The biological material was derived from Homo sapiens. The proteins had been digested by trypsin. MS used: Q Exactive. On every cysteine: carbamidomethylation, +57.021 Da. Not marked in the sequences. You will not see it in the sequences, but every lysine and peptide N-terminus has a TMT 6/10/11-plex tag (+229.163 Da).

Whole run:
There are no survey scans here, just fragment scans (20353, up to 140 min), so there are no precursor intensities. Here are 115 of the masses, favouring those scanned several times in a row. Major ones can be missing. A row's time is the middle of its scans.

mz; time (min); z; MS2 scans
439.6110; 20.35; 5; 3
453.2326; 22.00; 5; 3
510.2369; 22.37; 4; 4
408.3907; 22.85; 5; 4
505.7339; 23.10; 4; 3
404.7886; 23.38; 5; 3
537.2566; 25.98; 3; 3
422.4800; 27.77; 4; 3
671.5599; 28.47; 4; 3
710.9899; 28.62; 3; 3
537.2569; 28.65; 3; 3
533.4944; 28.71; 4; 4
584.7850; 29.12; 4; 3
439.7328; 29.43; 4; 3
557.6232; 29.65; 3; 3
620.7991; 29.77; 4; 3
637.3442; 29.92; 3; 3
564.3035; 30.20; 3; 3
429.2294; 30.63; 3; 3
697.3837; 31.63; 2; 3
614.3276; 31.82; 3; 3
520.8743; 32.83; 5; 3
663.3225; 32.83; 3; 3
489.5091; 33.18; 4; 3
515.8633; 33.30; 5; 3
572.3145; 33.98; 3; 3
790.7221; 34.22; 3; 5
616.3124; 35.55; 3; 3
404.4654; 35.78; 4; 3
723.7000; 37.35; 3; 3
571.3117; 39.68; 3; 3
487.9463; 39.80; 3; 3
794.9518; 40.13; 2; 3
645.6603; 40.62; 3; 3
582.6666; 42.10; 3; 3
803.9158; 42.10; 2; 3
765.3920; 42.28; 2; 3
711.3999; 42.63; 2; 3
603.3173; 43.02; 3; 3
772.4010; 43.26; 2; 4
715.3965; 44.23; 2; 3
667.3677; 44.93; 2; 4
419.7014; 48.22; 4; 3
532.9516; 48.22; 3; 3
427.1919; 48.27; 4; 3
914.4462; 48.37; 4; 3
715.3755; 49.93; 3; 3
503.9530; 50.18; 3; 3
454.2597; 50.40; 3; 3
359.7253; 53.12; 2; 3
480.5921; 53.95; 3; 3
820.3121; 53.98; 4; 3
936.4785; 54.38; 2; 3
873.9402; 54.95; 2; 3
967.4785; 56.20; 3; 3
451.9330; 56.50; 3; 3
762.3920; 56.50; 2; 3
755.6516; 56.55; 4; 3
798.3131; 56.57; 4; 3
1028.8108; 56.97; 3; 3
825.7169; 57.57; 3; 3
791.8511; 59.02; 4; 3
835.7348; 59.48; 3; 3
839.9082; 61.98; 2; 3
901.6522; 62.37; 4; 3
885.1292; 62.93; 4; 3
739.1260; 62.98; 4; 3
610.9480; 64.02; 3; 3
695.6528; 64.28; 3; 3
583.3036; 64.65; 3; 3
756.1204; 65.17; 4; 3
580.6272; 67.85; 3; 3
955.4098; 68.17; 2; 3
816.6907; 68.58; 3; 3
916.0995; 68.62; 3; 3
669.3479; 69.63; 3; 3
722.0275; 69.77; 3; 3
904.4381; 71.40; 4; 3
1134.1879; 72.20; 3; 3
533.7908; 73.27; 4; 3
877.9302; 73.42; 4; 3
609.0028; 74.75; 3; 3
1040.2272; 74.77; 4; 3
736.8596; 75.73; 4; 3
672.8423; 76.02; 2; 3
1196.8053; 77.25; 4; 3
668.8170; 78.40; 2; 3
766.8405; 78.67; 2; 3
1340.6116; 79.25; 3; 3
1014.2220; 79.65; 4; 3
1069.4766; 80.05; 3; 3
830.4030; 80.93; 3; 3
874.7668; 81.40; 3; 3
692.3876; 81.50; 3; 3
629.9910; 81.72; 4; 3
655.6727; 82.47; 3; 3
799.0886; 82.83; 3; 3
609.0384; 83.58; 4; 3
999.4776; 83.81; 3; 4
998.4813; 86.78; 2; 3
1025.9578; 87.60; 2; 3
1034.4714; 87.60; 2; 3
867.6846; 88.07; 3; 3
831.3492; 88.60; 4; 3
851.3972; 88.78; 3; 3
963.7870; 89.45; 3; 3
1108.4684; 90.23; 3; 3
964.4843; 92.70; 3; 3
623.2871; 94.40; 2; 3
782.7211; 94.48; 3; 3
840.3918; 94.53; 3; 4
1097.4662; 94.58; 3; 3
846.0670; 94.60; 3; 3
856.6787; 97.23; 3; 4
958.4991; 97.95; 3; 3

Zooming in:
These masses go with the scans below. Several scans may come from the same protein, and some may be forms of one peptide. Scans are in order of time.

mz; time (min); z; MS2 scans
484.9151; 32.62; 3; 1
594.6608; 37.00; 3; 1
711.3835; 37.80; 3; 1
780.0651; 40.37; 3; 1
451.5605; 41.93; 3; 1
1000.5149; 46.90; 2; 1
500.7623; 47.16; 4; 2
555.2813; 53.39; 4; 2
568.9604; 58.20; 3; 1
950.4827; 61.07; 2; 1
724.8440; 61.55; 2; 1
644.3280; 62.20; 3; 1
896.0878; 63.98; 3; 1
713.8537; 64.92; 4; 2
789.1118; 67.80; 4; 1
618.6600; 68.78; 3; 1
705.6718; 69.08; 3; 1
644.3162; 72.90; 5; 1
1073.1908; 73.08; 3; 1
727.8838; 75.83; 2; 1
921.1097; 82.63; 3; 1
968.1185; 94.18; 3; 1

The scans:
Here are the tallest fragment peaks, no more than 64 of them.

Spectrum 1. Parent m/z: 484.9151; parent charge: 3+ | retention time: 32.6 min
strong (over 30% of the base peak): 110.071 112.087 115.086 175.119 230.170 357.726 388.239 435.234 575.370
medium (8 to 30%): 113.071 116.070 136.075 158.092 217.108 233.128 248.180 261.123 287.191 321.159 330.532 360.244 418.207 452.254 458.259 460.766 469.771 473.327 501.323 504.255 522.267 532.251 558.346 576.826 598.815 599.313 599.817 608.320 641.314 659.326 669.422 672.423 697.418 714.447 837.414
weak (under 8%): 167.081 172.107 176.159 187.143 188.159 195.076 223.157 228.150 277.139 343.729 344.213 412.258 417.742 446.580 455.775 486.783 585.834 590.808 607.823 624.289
Proposed peptides:
1. GTLGRHS(ph)PYR [99%]
From: Abl interactor 2 (ABI2, Q9NYB9)
Interpreted peaks:
175.12  y1
435.23  y3
287.19  b1
388.24  b2
501.32  b3
558.35  b4
714.45  b5
357.73  b5^2
158.09  y1-17
321.16  y2-17
418.21  y3-17
504.26  y4-98
641.31  y5-98
697.42  b5-17
417.74  b6-17^2
460.77  b7-98^2
360.24  a2
473.33  a3
452.25  p-98^3
233.13  internal PY-28
261.12  internal PY
110.07  imm. H
112.09  imm. R-17
136.08  imm. Y
230.17  intact tag

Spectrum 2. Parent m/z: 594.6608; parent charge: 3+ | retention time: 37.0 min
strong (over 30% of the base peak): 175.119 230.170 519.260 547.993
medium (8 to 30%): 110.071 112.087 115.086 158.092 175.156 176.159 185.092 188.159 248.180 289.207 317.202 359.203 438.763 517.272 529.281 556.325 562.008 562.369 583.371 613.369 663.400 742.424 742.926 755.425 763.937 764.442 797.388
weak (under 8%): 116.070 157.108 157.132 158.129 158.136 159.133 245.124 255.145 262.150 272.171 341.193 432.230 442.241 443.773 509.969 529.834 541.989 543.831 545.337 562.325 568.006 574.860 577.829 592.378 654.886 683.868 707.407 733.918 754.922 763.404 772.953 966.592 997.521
Proposed peptides:
1. SSDKPIRT(ph)PSR [99%]
From: Endophilin-A2 (SH3GL1, Q99961)
Interpreted peaks:
175.12  y1
262.15  y2
359.20  y3
317.20  b1
519.26  b3
438.76  b4^2
543.83  b6^2
157.11  y1-18
158.09  y1-17
245.12  y2-17
341.19  y3-18
442.24  y4-98
583.37  y8-98^2
613.37  b7-17^2
663.40  b8-98^2
289.21  a1
112.09  imm. R-17
230.17  intact tag

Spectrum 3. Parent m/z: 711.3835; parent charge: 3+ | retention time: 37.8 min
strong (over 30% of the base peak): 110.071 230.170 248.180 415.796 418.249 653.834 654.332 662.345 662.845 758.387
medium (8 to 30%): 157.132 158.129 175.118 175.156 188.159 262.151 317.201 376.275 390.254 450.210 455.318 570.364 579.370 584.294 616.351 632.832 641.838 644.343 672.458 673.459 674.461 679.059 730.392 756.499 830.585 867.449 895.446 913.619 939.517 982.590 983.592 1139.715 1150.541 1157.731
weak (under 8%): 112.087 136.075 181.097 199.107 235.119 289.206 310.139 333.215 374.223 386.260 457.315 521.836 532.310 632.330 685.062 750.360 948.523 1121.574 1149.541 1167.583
Proposed peptides:
1. STPENHPET(ph)PKK [99%]
From: Nipped-B-like protein (NIPBL, Q6KC79)
Interpreted peaks:
376.28  y1
830.59  y3
415.80  y3^2
317.20  b1
418.25  b2
644.34  b4
758.39  b5
895.45  b6
913.62  y4-98
457.32  y4-98^2
521.84  y5-98^2
1139.72  y6-98
570.36  y6-98^2
289.21  a1
390.25  a2
616.35  a4
730.39  a5
867.45  a6
110.07  imm. H
230.17  intact tag

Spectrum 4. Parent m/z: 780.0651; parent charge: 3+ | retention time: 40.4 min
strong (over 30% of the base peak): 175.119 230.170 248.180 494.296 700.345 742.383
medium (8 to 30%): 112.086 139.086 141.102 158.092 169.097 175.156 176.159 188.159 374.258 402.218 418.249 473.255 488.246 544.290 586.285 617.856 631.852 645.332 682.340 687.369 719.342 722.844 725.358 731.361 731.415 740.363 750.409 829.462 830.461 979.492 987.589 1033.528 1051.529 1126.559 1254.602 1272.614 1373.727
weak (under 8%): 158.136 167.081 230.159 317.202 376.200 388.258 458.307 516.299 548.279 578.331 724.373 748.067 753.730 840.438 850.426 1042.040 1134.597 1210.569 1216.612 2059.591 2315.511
Proposed peptides:
1. STKPNSSTPAS(ph)PPGTASGR [95%]
From: B-cell linker protein (BLNK, Q8WV28)
Interpreted peaks:
175.12  y1
548.28  y6
645.33  y7
742.38  y8
317.20  b1
418.25  b2
388.26  b3^2
158.09  y1-17
724.37  y8-18
725.36  y8-17
979.49  y11-98
1254.60  y14-98
112.09  imm. R-17
230.17  intact tag

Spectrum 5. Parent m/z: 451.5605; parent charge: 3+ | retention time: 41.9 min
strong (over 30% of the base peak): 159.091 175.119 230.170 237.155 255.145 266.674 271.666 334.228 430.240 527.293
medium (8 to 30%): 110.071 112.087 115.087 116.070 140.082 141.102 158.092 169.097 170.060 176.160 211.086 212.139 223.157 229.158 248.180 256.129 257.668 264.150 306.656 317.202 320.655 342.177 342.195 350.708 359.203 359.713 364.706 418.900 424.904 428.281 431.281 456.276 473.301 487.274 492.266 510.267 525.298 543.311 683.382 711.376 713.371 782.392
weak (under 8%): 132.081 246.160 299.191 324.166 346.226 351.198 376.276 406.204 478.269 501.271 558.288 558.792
Proposed peptides:
1. SRS(ph)WPASPR [99%]
From: Prostate tumor-overexpressed gene 1 protein (PTOV1, Q86YD1)
Interpreted peaks:
175.12  y1
359.20  y3
430.24  y4
527.29  y5
264.15  y5^2
713.37  y6
317.20  b1
473.30  b2
237.16  b2^2
320.66  b3^2
158.09  y1-17
255.15  y2-17
342.18  y3-17
510.27  y5-17
782.39  y7-98
456.28  b2-17
271.67  b3-98^2
364.71  b4-98^2
492.27  b7-98^2
418.90  p-98^3
141.10  internal PA-28
169.10  internal PA
256.13  internal PAS
112.09  imm. R-17
159.09  imm. W
230.17  intact tag

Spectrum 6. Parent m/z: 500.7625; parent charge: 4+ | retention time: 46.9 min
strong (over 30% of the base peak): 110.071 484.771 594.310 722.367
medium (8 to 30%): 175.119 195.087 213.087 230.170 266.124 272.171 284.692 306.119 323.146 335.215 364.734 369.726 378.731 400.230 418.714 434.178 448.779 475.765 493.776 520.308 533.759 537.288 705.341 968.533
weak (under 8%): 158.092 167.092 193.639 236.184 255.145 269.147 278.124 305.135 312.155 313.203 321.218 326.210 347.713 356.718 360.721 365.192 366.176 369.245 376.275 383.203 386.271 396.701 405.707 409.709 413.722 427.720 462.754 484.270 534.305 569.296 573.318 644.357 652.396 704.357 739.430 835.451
Proposed peptides:
1. RLS(ph)TSPDVIQGHQPR [90%]
2. RLST(ph)SPDVIQGHQPR [5%]
These differ only in where the modification sits.
From: Ubiquitin-conjugating enzyme E2 J1 (UBE2J1, Q9Y385)
Interpreted peaks for the leading candidate:
175.12  y1
272.17  y2
400.23  y3
537.29  y4
269.15  y4^2
594.31  y5
722.37  y6
835.45  y7
386.27  b1
193.64  b1^2
427.72  b5^2
533.76  b7^2
158.09  y1-17
255.15  y2-17
383.20  y3-17
705.34  y6-17
284.69  b3-98^2
335.22  b4-98^2
378.73  b5-98^2
418.71  b5-18^2
968.53  b7-98
484.77  b7-98^2
534.31  b8-98^2
167.09  internal GH-28
195.09  internal GH
213.09  internal PD
266.12  internal HQ
312.16  internal PDV
323.15  internal QGH
110.07  imm. H
230.17  intact tag

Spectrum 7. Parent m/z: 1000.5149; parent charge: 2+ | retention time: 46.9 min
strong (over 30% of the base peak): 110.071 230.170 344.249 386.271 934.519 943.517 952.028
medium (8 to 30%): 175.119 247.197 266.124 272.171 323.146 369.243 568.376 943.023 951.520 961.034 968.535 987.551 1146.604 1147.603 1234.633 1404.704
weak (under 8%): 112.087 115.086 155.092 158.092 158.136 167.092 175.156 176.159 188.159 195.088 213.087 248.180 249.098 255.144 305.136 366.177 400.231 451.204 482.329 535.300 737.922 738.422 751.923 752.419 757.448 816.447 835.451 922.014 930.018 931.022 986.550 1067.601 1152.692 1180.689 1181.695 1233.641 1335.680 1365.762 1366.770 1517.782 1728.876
Proposed peptides:
1. RLS(ph)TSPDVIQGHQPR [50%]
2. RLST(ph)SPDVIQGHQPR [35%]
3. RLSTS(ph)PDVIQGHQPR [15%]
These differ only in where the modification sits.
From: Ubiquitin-conjugating enzyme E2 J1 (UBE2J1, Q9Y385)
Interpreted peaks for the leading candidate:
175.12  y1
272.17  y2
400.23  y3
835.45  y7
934.52  y8
1146.60  y10
1233.64  y11
386.27  b1
1728.88  b13
158.09  y1-17
255.14  y2-17
482.33  b2-17
568.38  b3-98
968.54  b7-98
1067.60  b8-98
1180.69  b9-98
1365.76  b11-98
751.92  b12-98^2
951.52  p-98^2
323.15  internal QGH
451.20  internal QGHQ
110.07  imm. H
112.09  imm. R-17
230.17  intact tag
752.42  b12-98^2 13C
1147.60  y10 13C
1181.70  b9-98 13C
1366.77  b11-98 13C

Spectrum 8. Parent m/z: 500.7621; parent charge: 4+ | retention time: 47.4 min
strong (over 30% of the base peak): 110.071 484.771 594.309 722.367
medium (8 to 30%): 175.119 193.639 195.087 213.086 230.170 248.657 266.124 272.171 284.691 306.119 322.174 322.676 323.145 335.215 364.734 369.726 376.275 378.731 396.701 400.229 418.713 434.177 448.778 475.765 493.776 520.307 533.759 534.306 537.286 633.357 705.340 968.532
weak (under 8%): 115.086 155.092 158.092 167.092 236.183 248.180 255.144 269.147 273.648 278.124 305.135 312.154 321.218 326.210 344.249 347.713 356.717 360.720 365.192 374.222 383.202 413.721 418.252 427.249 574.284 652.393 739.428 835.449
Same precursor as scan 6. Shared peaks include scan 6's y1, y2, y3, y4, y4^2, y5, y6 and y7.
Proposed peptides:
1. RLS(ph)TSPDVIQGHQPR [90%]
2. RLST(ph)SPDVIQGHQPR [5%]
These differ only in where the modification sits.
From: Ubiquitin-conjugating enzyme E2 J1 (UBE2J1, Q9Y385)
Interpreted peaks for the leading candidate:
175.12  y1
272.17  y2
400.23  y3
537.29  y4
269.15  y4^2
594.31  y5
722.37  y6
835.45  y7
193.64  b1^2
533.76  b7^2
158.09  y1-17
255.14  y2-17
383.20  y3-17
705.34  y6-17
284.69  b3-98^2
335.22  b4-98^2
378.73  b5-98^2
418.71  b5-18^2
968.53  b7-98
484.77  b7-98^2
534.31  b8-98^2
574.28  b8-18^2
167.09  internal GH-28
195.09  internal GH
213.09  internal PD
266.12  internal HQ
312.15  internal PDV
323.15  internal QGH
110.07  imm. H
230.17  intact tag

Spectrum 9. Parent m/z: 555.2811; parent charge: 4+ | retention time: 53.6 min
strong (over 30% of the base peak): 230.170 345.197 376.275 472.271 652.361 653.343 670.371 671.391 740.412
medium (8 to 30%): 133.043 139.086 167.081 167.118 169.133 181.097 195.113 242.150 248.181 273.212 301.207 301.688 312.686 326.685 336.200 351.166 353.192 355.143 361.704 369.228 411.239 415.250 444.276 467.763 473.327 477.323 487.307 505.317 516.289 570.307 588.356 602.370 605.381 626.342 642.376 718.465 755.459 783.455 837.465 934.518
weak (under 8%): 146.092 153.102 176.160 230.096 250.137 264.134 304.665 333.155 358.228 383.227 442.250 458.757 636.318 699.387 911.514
Proposed peptides:
1. AGGGPTLQCPPPSS(ph)PEK [98%]
From: Membrane-bound acylglycerophosphatidylinositol O-acyltransferase MBOAT7 (MBOAT7, Q96N66)
Interpreted peaks:
376.28  y1
505.32  y2
602.37  y3
301.69  y3^2
301.21  b1
358.23  b2
415.25  b3
472.27  b4
670.37  b6
783.46  b7
911.51  b8
487.31  y2-18
671.39  y4-98
336.20  y4-98^2
652.36  b6-18
273.21  a1
444.28  a4
642.38  a6
755.46  a7
167.12  internal PP-28
195.11  internal PP
242.15  internal LQ
355.14  internal CPP
133.04  imm. C(cam)
230.17  intact tag

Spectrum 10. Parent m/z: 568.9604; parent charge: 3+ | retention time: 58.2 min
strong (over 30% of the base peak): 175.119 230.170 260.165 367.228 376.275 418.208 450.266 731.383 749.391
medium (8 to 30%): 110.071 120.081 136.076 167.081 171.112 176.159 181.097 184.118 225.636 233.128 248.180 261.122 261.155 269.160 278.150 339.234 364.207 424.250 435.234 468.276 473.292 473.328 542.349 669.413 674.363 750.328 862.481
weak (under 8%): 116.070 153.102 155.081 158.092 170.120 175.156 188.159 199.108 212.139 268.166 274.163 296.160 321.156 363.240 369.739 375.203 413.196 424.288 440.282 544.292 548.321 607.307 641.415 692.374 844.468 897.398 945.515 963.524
Proposed peptides:
1. HT(ph)PPTIGGSLPYR [95%]
2. HTPPT(ph)IGGSLPYR [5%]
These differ only in where the modification sits.
From: Abl interactor 2 (ABI2, Q9NYB9)
Interpreted peaks for the leading candidate:
175.12  y1
435.23  y3
548.32  y4
692.37  y6
749.39  y7
375.20  y7^2
862.48  y8
963.52  y9
367.23  b1
184.12  b1^2
158.09  y1-17
321.16  y2-17
418.21  y3-17
674.36  y6-18
731.38  y7-18
844.47  y8-18
945.52  y9-18
450.27  b2-98
225.64  b2-98^2
274.16  b3-98^2
413.20  b5-18^2
339.23  a1
171.11  internal IG
181.10  internal PT-18
199.11  internal PT
233.13  internal PY-28
261.12  internal PY
278.15  internal PPT-18
296.16  internal PPT
110.07  imm. H
136.08  imm. Y
230.17  intact tag

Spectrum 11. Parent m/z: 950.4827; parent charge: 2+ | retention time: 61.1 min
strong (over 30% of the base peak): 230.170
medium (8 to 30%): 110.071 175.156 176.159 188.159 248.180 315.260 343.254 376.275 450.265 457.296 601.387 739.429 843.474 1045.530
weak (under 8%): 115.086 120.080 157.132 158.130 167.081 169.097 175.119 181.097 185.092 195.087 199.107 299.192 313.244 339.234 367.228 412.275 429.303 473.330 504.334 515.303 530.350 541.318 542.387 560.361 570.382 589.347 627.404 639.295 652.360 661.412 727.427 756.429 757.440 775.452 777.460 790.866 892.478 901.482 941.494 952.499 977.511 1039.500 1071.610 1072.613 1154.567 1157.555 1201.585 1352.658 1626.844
Proposed peptides:
1. LNLGTDSDSS(ph)PQK [70%]
2. LNLGTDSDS(ph)SPQK [10%]
These differ only in where the modification sits.
From: Serine/threonine-protein kinase N1 (PKN1, Q16512)
Interpreted peaks for the leading candidate:
376.28  y1
504.33  y2
601.39  y3
343.25  b1
457.30  b2
570.38  b3
627.40  b4
843.47  b6
1045.53  b8
757.44  y5-98
1201.59  b10-98
315.26  a1
429.30  a2
542.39  a3
901.48  p-98^2
230.17  intact tag

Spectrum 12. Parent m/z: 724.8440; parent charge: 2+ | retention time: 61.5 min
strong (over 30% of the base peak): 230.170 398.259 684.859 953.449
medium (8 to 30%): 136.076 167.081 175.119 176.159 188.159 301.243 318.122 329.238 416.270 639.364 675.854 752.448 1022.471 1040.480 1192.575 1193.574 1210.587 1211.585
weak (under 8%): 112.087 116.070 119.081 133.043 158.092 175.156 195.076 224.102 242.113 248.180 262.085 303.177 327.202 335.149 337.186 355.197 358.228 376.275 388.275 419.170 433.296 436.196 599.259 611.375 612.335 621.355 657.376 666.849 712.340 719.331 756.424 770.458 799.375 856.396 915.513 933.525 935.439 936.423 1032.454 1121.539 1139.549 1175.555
Proposed peptides:
1. VS(ph)PGSLYTCR [99%]
From: Phosphatidylinositol N-acetylglucosaminyltransferase subunit A (PIGA, P37287)
Interpreted peaks:
175.12  y1
335.15  y2
436.20  y3
599.26  y4
712.34  y5
799.38  y6
856.40  y7
953.45  y8
329.24  b1
158.09  y1-17
318.12  y2-17
419.17  y3-17
935.44  y8-18
936.42  y8-17
1022.47  y9-98
398.26  b2-98
639.36  b5-98
719.33  b5-18
752.45  b6-98
915.51  b7-98
301.24  a1
675.85  p-98^2
224.10  internal PGS-18
242.11  internal PGS
262.09  internal TC
355.20  internal PGSL
112.09  imm. R-17
133.04  imm. C(cam)
136.08  imm. Y
230.17  intact tag

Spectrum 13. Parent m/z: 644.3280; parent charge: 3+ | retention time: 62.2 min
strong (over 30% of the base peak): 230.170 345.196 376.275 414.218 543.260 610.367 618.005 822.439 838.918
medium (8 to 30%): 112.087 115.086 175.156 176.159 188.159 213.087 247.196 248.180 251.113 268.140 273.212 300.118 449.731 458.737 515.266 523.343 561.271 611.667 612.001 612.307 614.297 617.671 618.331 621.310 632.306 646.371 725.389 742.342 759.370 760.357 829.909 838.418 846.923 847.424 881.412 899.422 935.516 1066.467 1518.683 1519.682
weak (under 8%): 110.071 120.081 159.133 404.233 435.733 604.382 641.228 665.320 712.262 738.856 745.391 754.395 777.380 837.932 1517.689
Proposed peptides:
1. DS(ph)EAQRLPDSFK [99%]
From: Stomatin (STOM, P27105)
Interpreted peaks:
376.28  y1
523.34  y2
610.37  y3
725.39  y4
822.44  y5
935.52  y6
345.20  b1
641.23  b3
712.26  b4
414.22  b2-98
543.26  b3-98
614.30  b4-98
742.34  b5-98
449.73  b6-98^2
612.31  b9-98^2
611.67  p-98^3
112.09  imm. R-17
120.08  imm. F
612.00  p-98^3 13C

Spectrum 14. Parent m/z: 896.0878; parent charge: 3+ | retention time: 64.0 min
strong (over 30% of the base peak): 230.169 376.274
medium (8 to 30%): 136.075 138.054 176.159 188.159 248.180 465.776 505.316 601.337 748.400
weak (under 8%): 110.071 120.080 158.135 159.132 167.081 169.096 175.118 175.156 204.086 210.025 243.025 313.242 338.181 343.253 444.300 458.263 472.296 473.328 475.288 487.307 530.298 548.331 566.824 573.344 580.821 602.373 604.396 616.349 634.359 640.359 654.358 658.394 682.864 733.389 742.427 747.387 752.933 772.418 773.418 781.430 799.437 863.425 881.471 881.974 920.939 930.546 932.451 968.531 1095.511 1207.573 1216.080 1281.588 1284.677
Proposed peptides:
1. PMKDETFGEYS(ph)DNEEK [99%]
From: Isoform 2 of Neural cell adhesion molecule L1 (L1CAM, P32004-2) (or a close relative)
Interpreted peaks:
376.27  y1
505.32  y2
634.36  y3
748.40  y4
863.43  y5
458.26  b2
930.55  b4
465.78  b4^2
530.30  b5^2
580.82  b6^2
654.36  b7^2
682.86  b8^2
747.39  b9^2
487.31  y2-18
616.35  y3-18
932.45  y6-98
1095.51  y7-98
1281.59  y9-98
920.94  b12-98^2
120.08  imm. F
136.08  imm. Y
230.17  intact tag

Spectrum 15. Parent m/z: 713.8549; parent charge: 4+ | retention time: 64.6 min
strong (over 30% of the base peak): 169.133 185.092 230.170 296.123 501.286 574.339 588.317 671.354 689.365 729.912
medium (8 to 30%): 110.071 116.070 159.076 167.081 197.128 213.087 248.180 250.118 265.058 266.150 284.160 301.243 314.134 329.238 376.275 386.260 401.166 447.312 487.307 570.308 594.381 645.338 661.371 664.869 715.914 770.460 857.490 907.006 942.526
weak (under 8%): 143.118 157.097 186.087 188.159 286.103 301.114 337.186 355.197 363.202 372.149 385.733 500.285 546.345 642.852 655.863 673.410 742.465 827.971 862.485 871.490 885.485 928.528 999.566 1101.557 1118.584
Proposed peptides:
1. VGDSTPVSEKPVSAAVDANASES(ph)P [95%]
From: Golgi reassembly-stacking protein 2 (GORASP2, Q9H8Y8)
Interpreted peaks:
116.07  y1
329.24  b1
386.26  b2
501.29  b3
588.32  b4
689.37  b5
885.49  b7
1101.56  b9
729.91  b10^2
827.97  b12^2
871.49  b13^2
907.01  b14^2
942.53  b15^2
185.09  y2-98
265.06  y2-18
314.13  y3-98
401.17  y4-98
570.31  b4-18
671.35  b5-18
862.49  b13-18^2
301.24  a1
661.37  a5
857.49  a7
159.08  internal SA
169.13  internal PV-28
186.09  internal AN
197.13  internal PV
266.15  internal PVS-18
284.16  internal PVS
301.11  internal DAN
355.20  internal PVSA
372.15  internal DANA
487.31  internal EK
574.34  internal SEK
673.41  internal VSEK
770.46  internal PVSEK
230.17  intact tag

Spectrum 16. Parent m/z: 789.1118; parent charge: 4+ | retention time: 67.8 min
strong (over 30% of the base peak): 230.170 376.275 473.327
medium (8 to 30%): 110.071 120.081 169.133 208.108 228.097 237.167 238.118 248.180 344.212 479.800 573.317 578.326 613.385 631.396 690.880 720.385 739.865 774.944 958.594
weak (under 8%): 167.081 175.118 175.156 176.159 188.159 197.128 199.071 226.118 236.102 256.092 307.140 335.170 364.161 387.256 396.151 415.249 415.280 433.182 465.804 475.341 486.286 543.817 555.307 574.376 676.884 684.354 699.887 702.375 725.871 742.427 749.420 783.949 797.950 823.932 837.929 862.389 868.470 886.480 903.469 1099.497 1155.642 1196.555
Proposed peptides: no confident match

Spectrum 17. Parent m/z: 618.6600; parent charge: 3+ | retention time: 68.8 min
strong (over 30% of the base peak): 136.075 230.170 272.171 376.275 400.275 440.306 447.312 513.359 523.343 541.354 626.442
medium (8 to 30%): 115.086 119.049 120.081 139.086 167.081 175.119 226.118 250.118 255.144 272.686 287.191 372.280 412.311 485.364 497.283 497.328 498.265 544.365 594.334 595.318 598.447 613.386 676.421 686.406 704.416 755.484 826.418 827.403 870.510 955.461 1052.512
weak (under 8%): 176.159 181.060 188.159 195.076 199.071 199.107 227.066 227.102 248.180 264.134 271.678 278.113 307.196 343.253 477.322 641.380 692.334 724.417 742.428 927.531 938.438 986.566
Proposed peptides:
1. GILLEDGSES(ph)PAK [95%]
From: Retinoblastoma-like protein 2 (RBL2, Q08999)
Interpreted peaks:
376.28  y1
447.31  y2
544.37  y3
272.69  y3^2
287.19  b1
400.28  b2
513.36  b3
626.44  b4
755.48  b5
870.51  b6
927.53  b7
613.39  y4-98
307.20  y4-98^2
742.43  y5-98
372.28  a2
485.36  a3
598.45  a4
230.17  intact tag

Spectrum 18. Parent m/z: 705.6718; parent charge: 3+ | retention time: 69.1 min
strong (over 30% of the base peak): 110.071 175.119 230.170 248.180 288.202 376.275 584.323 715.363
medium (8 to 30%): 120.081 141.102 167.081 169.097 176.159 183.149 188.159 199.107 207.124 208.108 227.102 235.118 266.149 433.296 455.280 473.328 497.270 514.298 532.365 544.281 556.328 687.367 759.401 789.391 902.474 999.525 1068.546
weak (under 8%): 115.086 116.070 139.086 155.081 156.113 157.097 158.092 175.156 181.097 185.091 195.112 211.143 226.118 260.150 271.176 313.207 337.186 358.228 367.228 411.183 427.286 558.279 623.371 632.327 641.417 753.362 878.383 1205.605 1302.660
Proposed peptides:
1. PQEMPHS(ph)PLGSMPEIR [99%]
From: Sp110 nuclear body protein (SP110, Q9HB58)
Interpreted peaks:
175.12  y1
288.20  y2
514.30  y4
789.39  y7
902.47  y8
999.53  y9
455.28  b2
584.32  b3
715.36  b4
158.09  y1-17
271.18  y2-17
497.27  y4-17
1068.55  y10-98
1205.61  y11-98
1302.66  y12-98
558.28  b8-98^2
427.29  a2
556.33  a3
687.37  a4
183.15  internal PL-28
199.11  internal PE-28
207.12  internal PH-28
211.14  internal PL
227.10  internal PE
235.12  internal PH
110.07  imm. H
230.17  intact tag

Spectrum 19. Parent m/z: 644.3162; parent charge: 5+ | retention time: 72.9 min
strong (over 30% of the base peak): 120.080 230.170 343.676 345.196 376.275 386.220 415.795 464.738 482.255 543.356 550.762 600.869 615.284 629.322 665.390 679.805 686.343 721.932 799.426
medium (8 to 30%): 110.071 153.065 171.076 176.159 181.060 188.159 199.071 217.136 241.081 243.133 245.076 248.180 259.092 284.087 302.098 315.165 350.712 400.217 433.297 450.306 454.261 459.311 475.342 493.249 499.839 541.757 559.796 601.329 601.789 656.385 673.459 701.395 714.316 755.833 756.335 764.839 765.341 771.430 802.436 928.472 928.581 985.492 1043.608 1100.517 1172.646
Proposed peptides:
1. DHFGLEGDEESTMLEDSVS(ph)PKK [95%]
From: Talin-1 (TLN1, Q9Y490)
Interpreted peaks:
376.28  y1
415.80  y3^2
345.20  b1
482.26  b2
629.32  b3
315.17  b3^2
686.34  b4
343.68  b4^2
799.43  b5
400.22  b5^2
928.47  b6
464.74  b6^2
985.49  b7
493.25  b7^2
1100.52  b8
550.76  b8^2
615.28  b9^2
679.81  b10^2
450.31  y4-98^2
499.84  y5-98^2
543.36  y6-98^2
600.87  y7-98^2
665.39  y8-98^2
721.93  y9-98^2
541.76  b8-18^2
714.32  b11-18^2
764.84  b12-18^2
454.26  a2
601.33  a3
771.43  a5
241.08  internal EE-18
243.13  internal LE
245.08  internal DE
259.09  internal EE
284.09  internal EGD-18
302.10  internal EGD
110.07  imm. H
120.08  imm. F
230.17  intact tag
765.34  b12-18^2 13C

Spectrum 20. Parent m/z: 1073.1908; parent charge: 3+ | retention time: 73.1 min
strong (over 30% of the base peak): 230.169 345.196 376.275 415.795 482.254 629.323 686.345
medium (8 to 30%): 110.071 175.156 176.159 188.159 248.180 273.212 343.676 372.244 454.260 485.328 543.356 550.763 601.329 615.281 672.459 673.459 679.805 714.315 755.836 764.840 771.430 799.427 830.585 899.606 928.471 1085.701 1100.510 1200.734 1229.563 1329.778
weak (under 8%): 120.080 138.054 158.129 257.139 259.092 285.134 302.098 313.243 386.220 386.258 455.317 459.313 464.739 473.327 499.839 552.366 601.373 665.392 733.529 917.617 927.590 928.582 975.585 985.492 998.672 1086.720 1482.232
Same neutral mass as scan 19, in a different charge state and at about the same time. Shared peaks include that scan's b6^2, b7, b8, b8^2, b9^2, b10^2, y1 and y3^2.
Proposed peptides:
1. DHFGLEGDEESTMLEDSVS(ph)PKK [85%]
2. DHFGLEGDEESTMLEDS(ph)VSPKK [10%]
These differ only in where the modification sits.
From: Talin-1 (TLN1, Q9Y490)
Interpreted peaks for the leading candidate:
376.28  y1
733.53  y2
830.59  y3
415.80  y3^2
345.20  b1
482.25  b2
629.32  b3
686.35  b4
343.68  b4^2
799.43  b5
928.47  b6
464.74  b6^2
985.49  b7
1100.51  b8
550.76  b8^2
1229.56  b9
615.28  b9^2
679.81  b10^2
899.61  y4-98
998.67  y5-98
499.84  y5-98^2
1085.70  y6-98
543.36  y6-98^2
1200.73  y7-98
1329.78  y8-98
665.39  y8-98^2
714.32  b11-18^2
764.84  b12-18^2
454.26  a2
601.33  a3
771.43  a5
257.14  internal HF-28
259.09  internal EE
285.13  internal HF
302.10  internal EGD
455.32  internal PK
110.07  imm. H
120.08  imm. F
230.17  intact tag

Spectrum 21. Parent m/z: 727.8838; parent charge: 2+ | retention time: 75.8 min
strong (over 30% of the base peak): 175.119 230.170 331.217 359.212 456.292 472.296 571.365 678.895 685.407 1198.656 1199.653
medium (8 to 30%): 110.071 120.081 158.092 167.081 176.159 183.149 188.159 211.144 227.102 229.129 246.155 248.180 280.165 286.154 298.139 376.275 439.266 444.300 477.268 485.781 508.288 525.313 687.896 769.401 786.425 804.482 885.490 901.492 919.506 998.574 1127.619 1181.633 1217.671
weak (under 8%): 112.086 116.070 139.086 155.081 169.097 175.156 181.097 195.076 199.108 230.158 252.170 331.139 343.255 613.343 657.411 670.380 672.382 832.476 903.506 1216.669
Proposed peptides:
1. EIVNFS(ph)PIAR [99%]
From: Mitogen-activated protein kinase 13 (MAPK13, O15264)
Interpreted peaks:
175.12  y1
246.16  y2
456.29  y4
359.21  b1
472.30  b2
571.37  b3
685.41  b4
832.48  b5
158.09  y1-17
229.13  y2-17
439.27  y4-17
525.31  y5-98
672.38  y6-98
786.43  y7-98
885.49  y8-98
998.57  y9-98
901.49  b6-98
331.22  a1
444.30  a2
657.41  a4
804.48  a5
678.90  p-98^2
183.15  internal PI-28
211.14  internal PI
112.09  imm. R-17
120.08  imm. F
230.17  intact tag

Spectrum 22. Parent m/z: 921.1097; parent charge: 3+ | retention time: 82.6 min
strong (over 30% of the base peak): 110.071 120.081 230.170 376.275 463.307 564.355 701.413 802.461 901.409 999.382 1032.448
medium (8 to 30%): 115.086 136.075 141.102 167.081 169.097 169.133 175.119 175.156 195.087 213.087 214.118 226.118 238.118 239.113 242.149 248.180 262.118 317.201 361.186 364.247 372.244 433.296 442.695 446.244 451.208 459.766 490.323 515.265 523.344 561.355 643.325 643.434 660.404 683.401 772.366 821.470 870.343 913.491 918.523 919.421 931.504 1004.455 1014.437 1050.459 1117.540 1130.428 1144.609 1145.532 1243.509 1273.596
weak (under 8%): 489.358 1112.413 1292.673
Proposed peptides:
1. SES(ph)QEEMLQVFNVETHTSK [99%]
From: HEAT repeat-containing protein 1 (HEATR1, Q9H583)
Interpreted peaks:
376.28  y1
463.31  y2
564.36  y3
701.41  y4
802.46  y5
931.50  y6
1144.61  y8
317.20  b1
446.24  b2
870.34  b5
999.38  b6
1130.43  b7
1243.51  b8
683.40  y4-18
913.49  y6-18
515.27  b3-98
643.33  b4-98
772.37  b5-98
901.41  b6-98
1032.45  b7-98
1112.41  b7-18
1145.53  b8-98
1273.60  b9-98
214.12  internal NV
239.11  internal TH
242.15  internal LQ
262.12  internal FN
361.19  internal VFN
110.07  imm. H
120.08  imm. F
230.17  intact tag

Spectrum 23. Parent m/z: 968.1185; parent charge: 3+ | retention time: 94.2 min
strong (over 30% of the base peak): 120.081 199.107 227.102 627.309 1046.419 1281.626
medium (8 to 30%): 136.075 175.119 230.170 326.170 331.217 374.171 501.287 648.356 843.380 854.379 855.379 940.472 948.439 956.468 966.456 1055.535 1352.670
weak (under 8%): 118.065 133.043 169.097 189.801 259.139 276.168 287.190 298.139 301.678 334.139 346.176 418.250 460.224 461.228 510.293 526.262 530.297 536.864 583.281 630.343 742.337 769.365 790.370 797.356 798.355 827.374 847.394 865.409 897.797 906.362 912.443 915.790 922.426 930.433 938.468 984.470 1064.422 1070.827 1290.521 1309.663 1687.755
Proposed peptides:
1. TST(ph)FCGTPEFLAPEVLTDTSYTR [95%]
From: Serine/threonine-protein kinase N1 (PKN1, Q16512)
Interpreted peaks:
175.12  y1
276.17  y2
526.26  y4
627.31  y5
742.34  y6
843.38  y7
956.47  y8
1055.54  y9
1281.63  y11
1352.67  y12
331.22  b1
418.25  b2
906.36  b5
1064.42  b7
1290.52  b9
259.14  y2-17
501.29  b3-98
648.36  b4-98
865.41  b6-98
966.46  b7-98
1046.42  b7-18
169.10  internal AP
199.11  internal TP
227.10  internal PE
298.14  internal APE
326.17  internal PEV
374.17  internal PEF
120.08  imm. F
133.04  imm. C(cam)
136.08  imm. Y
230.17  intact tag

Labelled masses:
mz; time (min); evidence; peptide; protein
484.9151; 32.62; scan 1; GTLGRHS(ph)PYR; ABI2
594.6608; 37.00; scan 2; SSDKPIRT(ph)PSR; SH3GL1
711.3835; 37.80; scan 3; STPENHPET(ph)PKK; NIPBL
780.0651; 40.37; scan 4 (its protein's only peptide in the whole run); STKPNSSTPAS(ph)PPGTASGR; BLNK (rests on one peptide)
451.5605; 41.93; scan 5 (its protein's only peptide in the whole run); SRS(ph)WPASPR; PTOV1 (rests on one peptide)
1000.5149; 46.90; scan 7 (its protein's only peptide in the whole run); RLS(ph)TSPDVIQGHQPR (site uncertain); UBE2J1 (rests on one peptide)
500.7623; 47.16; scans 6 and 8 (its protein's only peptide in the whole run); RLS(ph)TSPDVIQGHQPR (site uncertain); UBE2J1 (rests on one peptide)
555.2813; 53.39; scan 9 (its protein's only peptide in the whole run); AGGGPTLQCPPPSS(ph)PEK; MBOAT7 (rests on one peptide)
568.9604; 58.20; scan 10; HT(ph)PPTIGGSLPYR (site uncertain); ABI2
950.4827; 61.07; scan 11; LNLGTDSDSS(ph)PQK (site uncertain); PKN1
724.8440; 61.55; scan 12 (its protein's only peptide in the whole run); VS(ph)PGSLYTCR; PIGA (rests on one peptide)
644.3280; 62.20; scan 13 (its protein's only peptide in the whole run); DS(ph)EAQRLPDSFK; STOM (rests on one peptide)
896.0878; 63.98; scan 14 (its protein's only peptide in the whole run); PMKDETFGEYS(ph)DNEEK; L1CAM (or a close relative) (rests on one peptide)
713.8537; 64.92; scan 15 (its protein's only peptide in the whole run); VGDSTPVSEKPVSAAVDANASES(ph)P; GORASP2 (rests on one peptide)
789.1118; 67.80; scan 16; not assigned; -
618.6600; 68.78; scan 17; GILLEDGSES(ph)PAK; RBL2
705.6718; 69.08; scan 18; PQEMPHS(ph)PLGSMPEIR; SP110
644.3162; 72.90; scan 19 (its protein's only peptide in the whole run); DHFGLEGDEESTMLEDSVS(ph)PKK; TLN1 (rests on one peptide)
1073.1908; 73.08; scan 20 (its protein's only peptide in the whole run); DHFGLEGDEESTMLEDSVS(ph)PKK (site uncertain); TLN1 (rests on one peptide)
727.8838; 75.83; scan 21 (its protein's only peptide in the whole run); EIVNFS(ph)PIAR; MAPK13 (rests on one peptide)
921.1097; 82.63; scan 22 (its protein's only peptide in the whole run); SES(ph)QEEMLQVFNVETHTSK; HEATR1 (rests on one peptide)
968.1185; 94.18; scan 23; TST(ph)FCGTPEFLAPEVLTDTSYTR; PKN1

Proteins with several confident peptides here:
- Scans 1 and 10: 2 peptides of Abl interactor 2 (ABI2, Q9NYB9). These scans cover residues 190-199 and 360-372 of its 513 residues.
- Scans 11 and 23: 2 peptides of Serine/threonine-protein kinase N1 (PKN1, Q16512). These scans cover residues 553-565 and 772-794 of its 942 residues.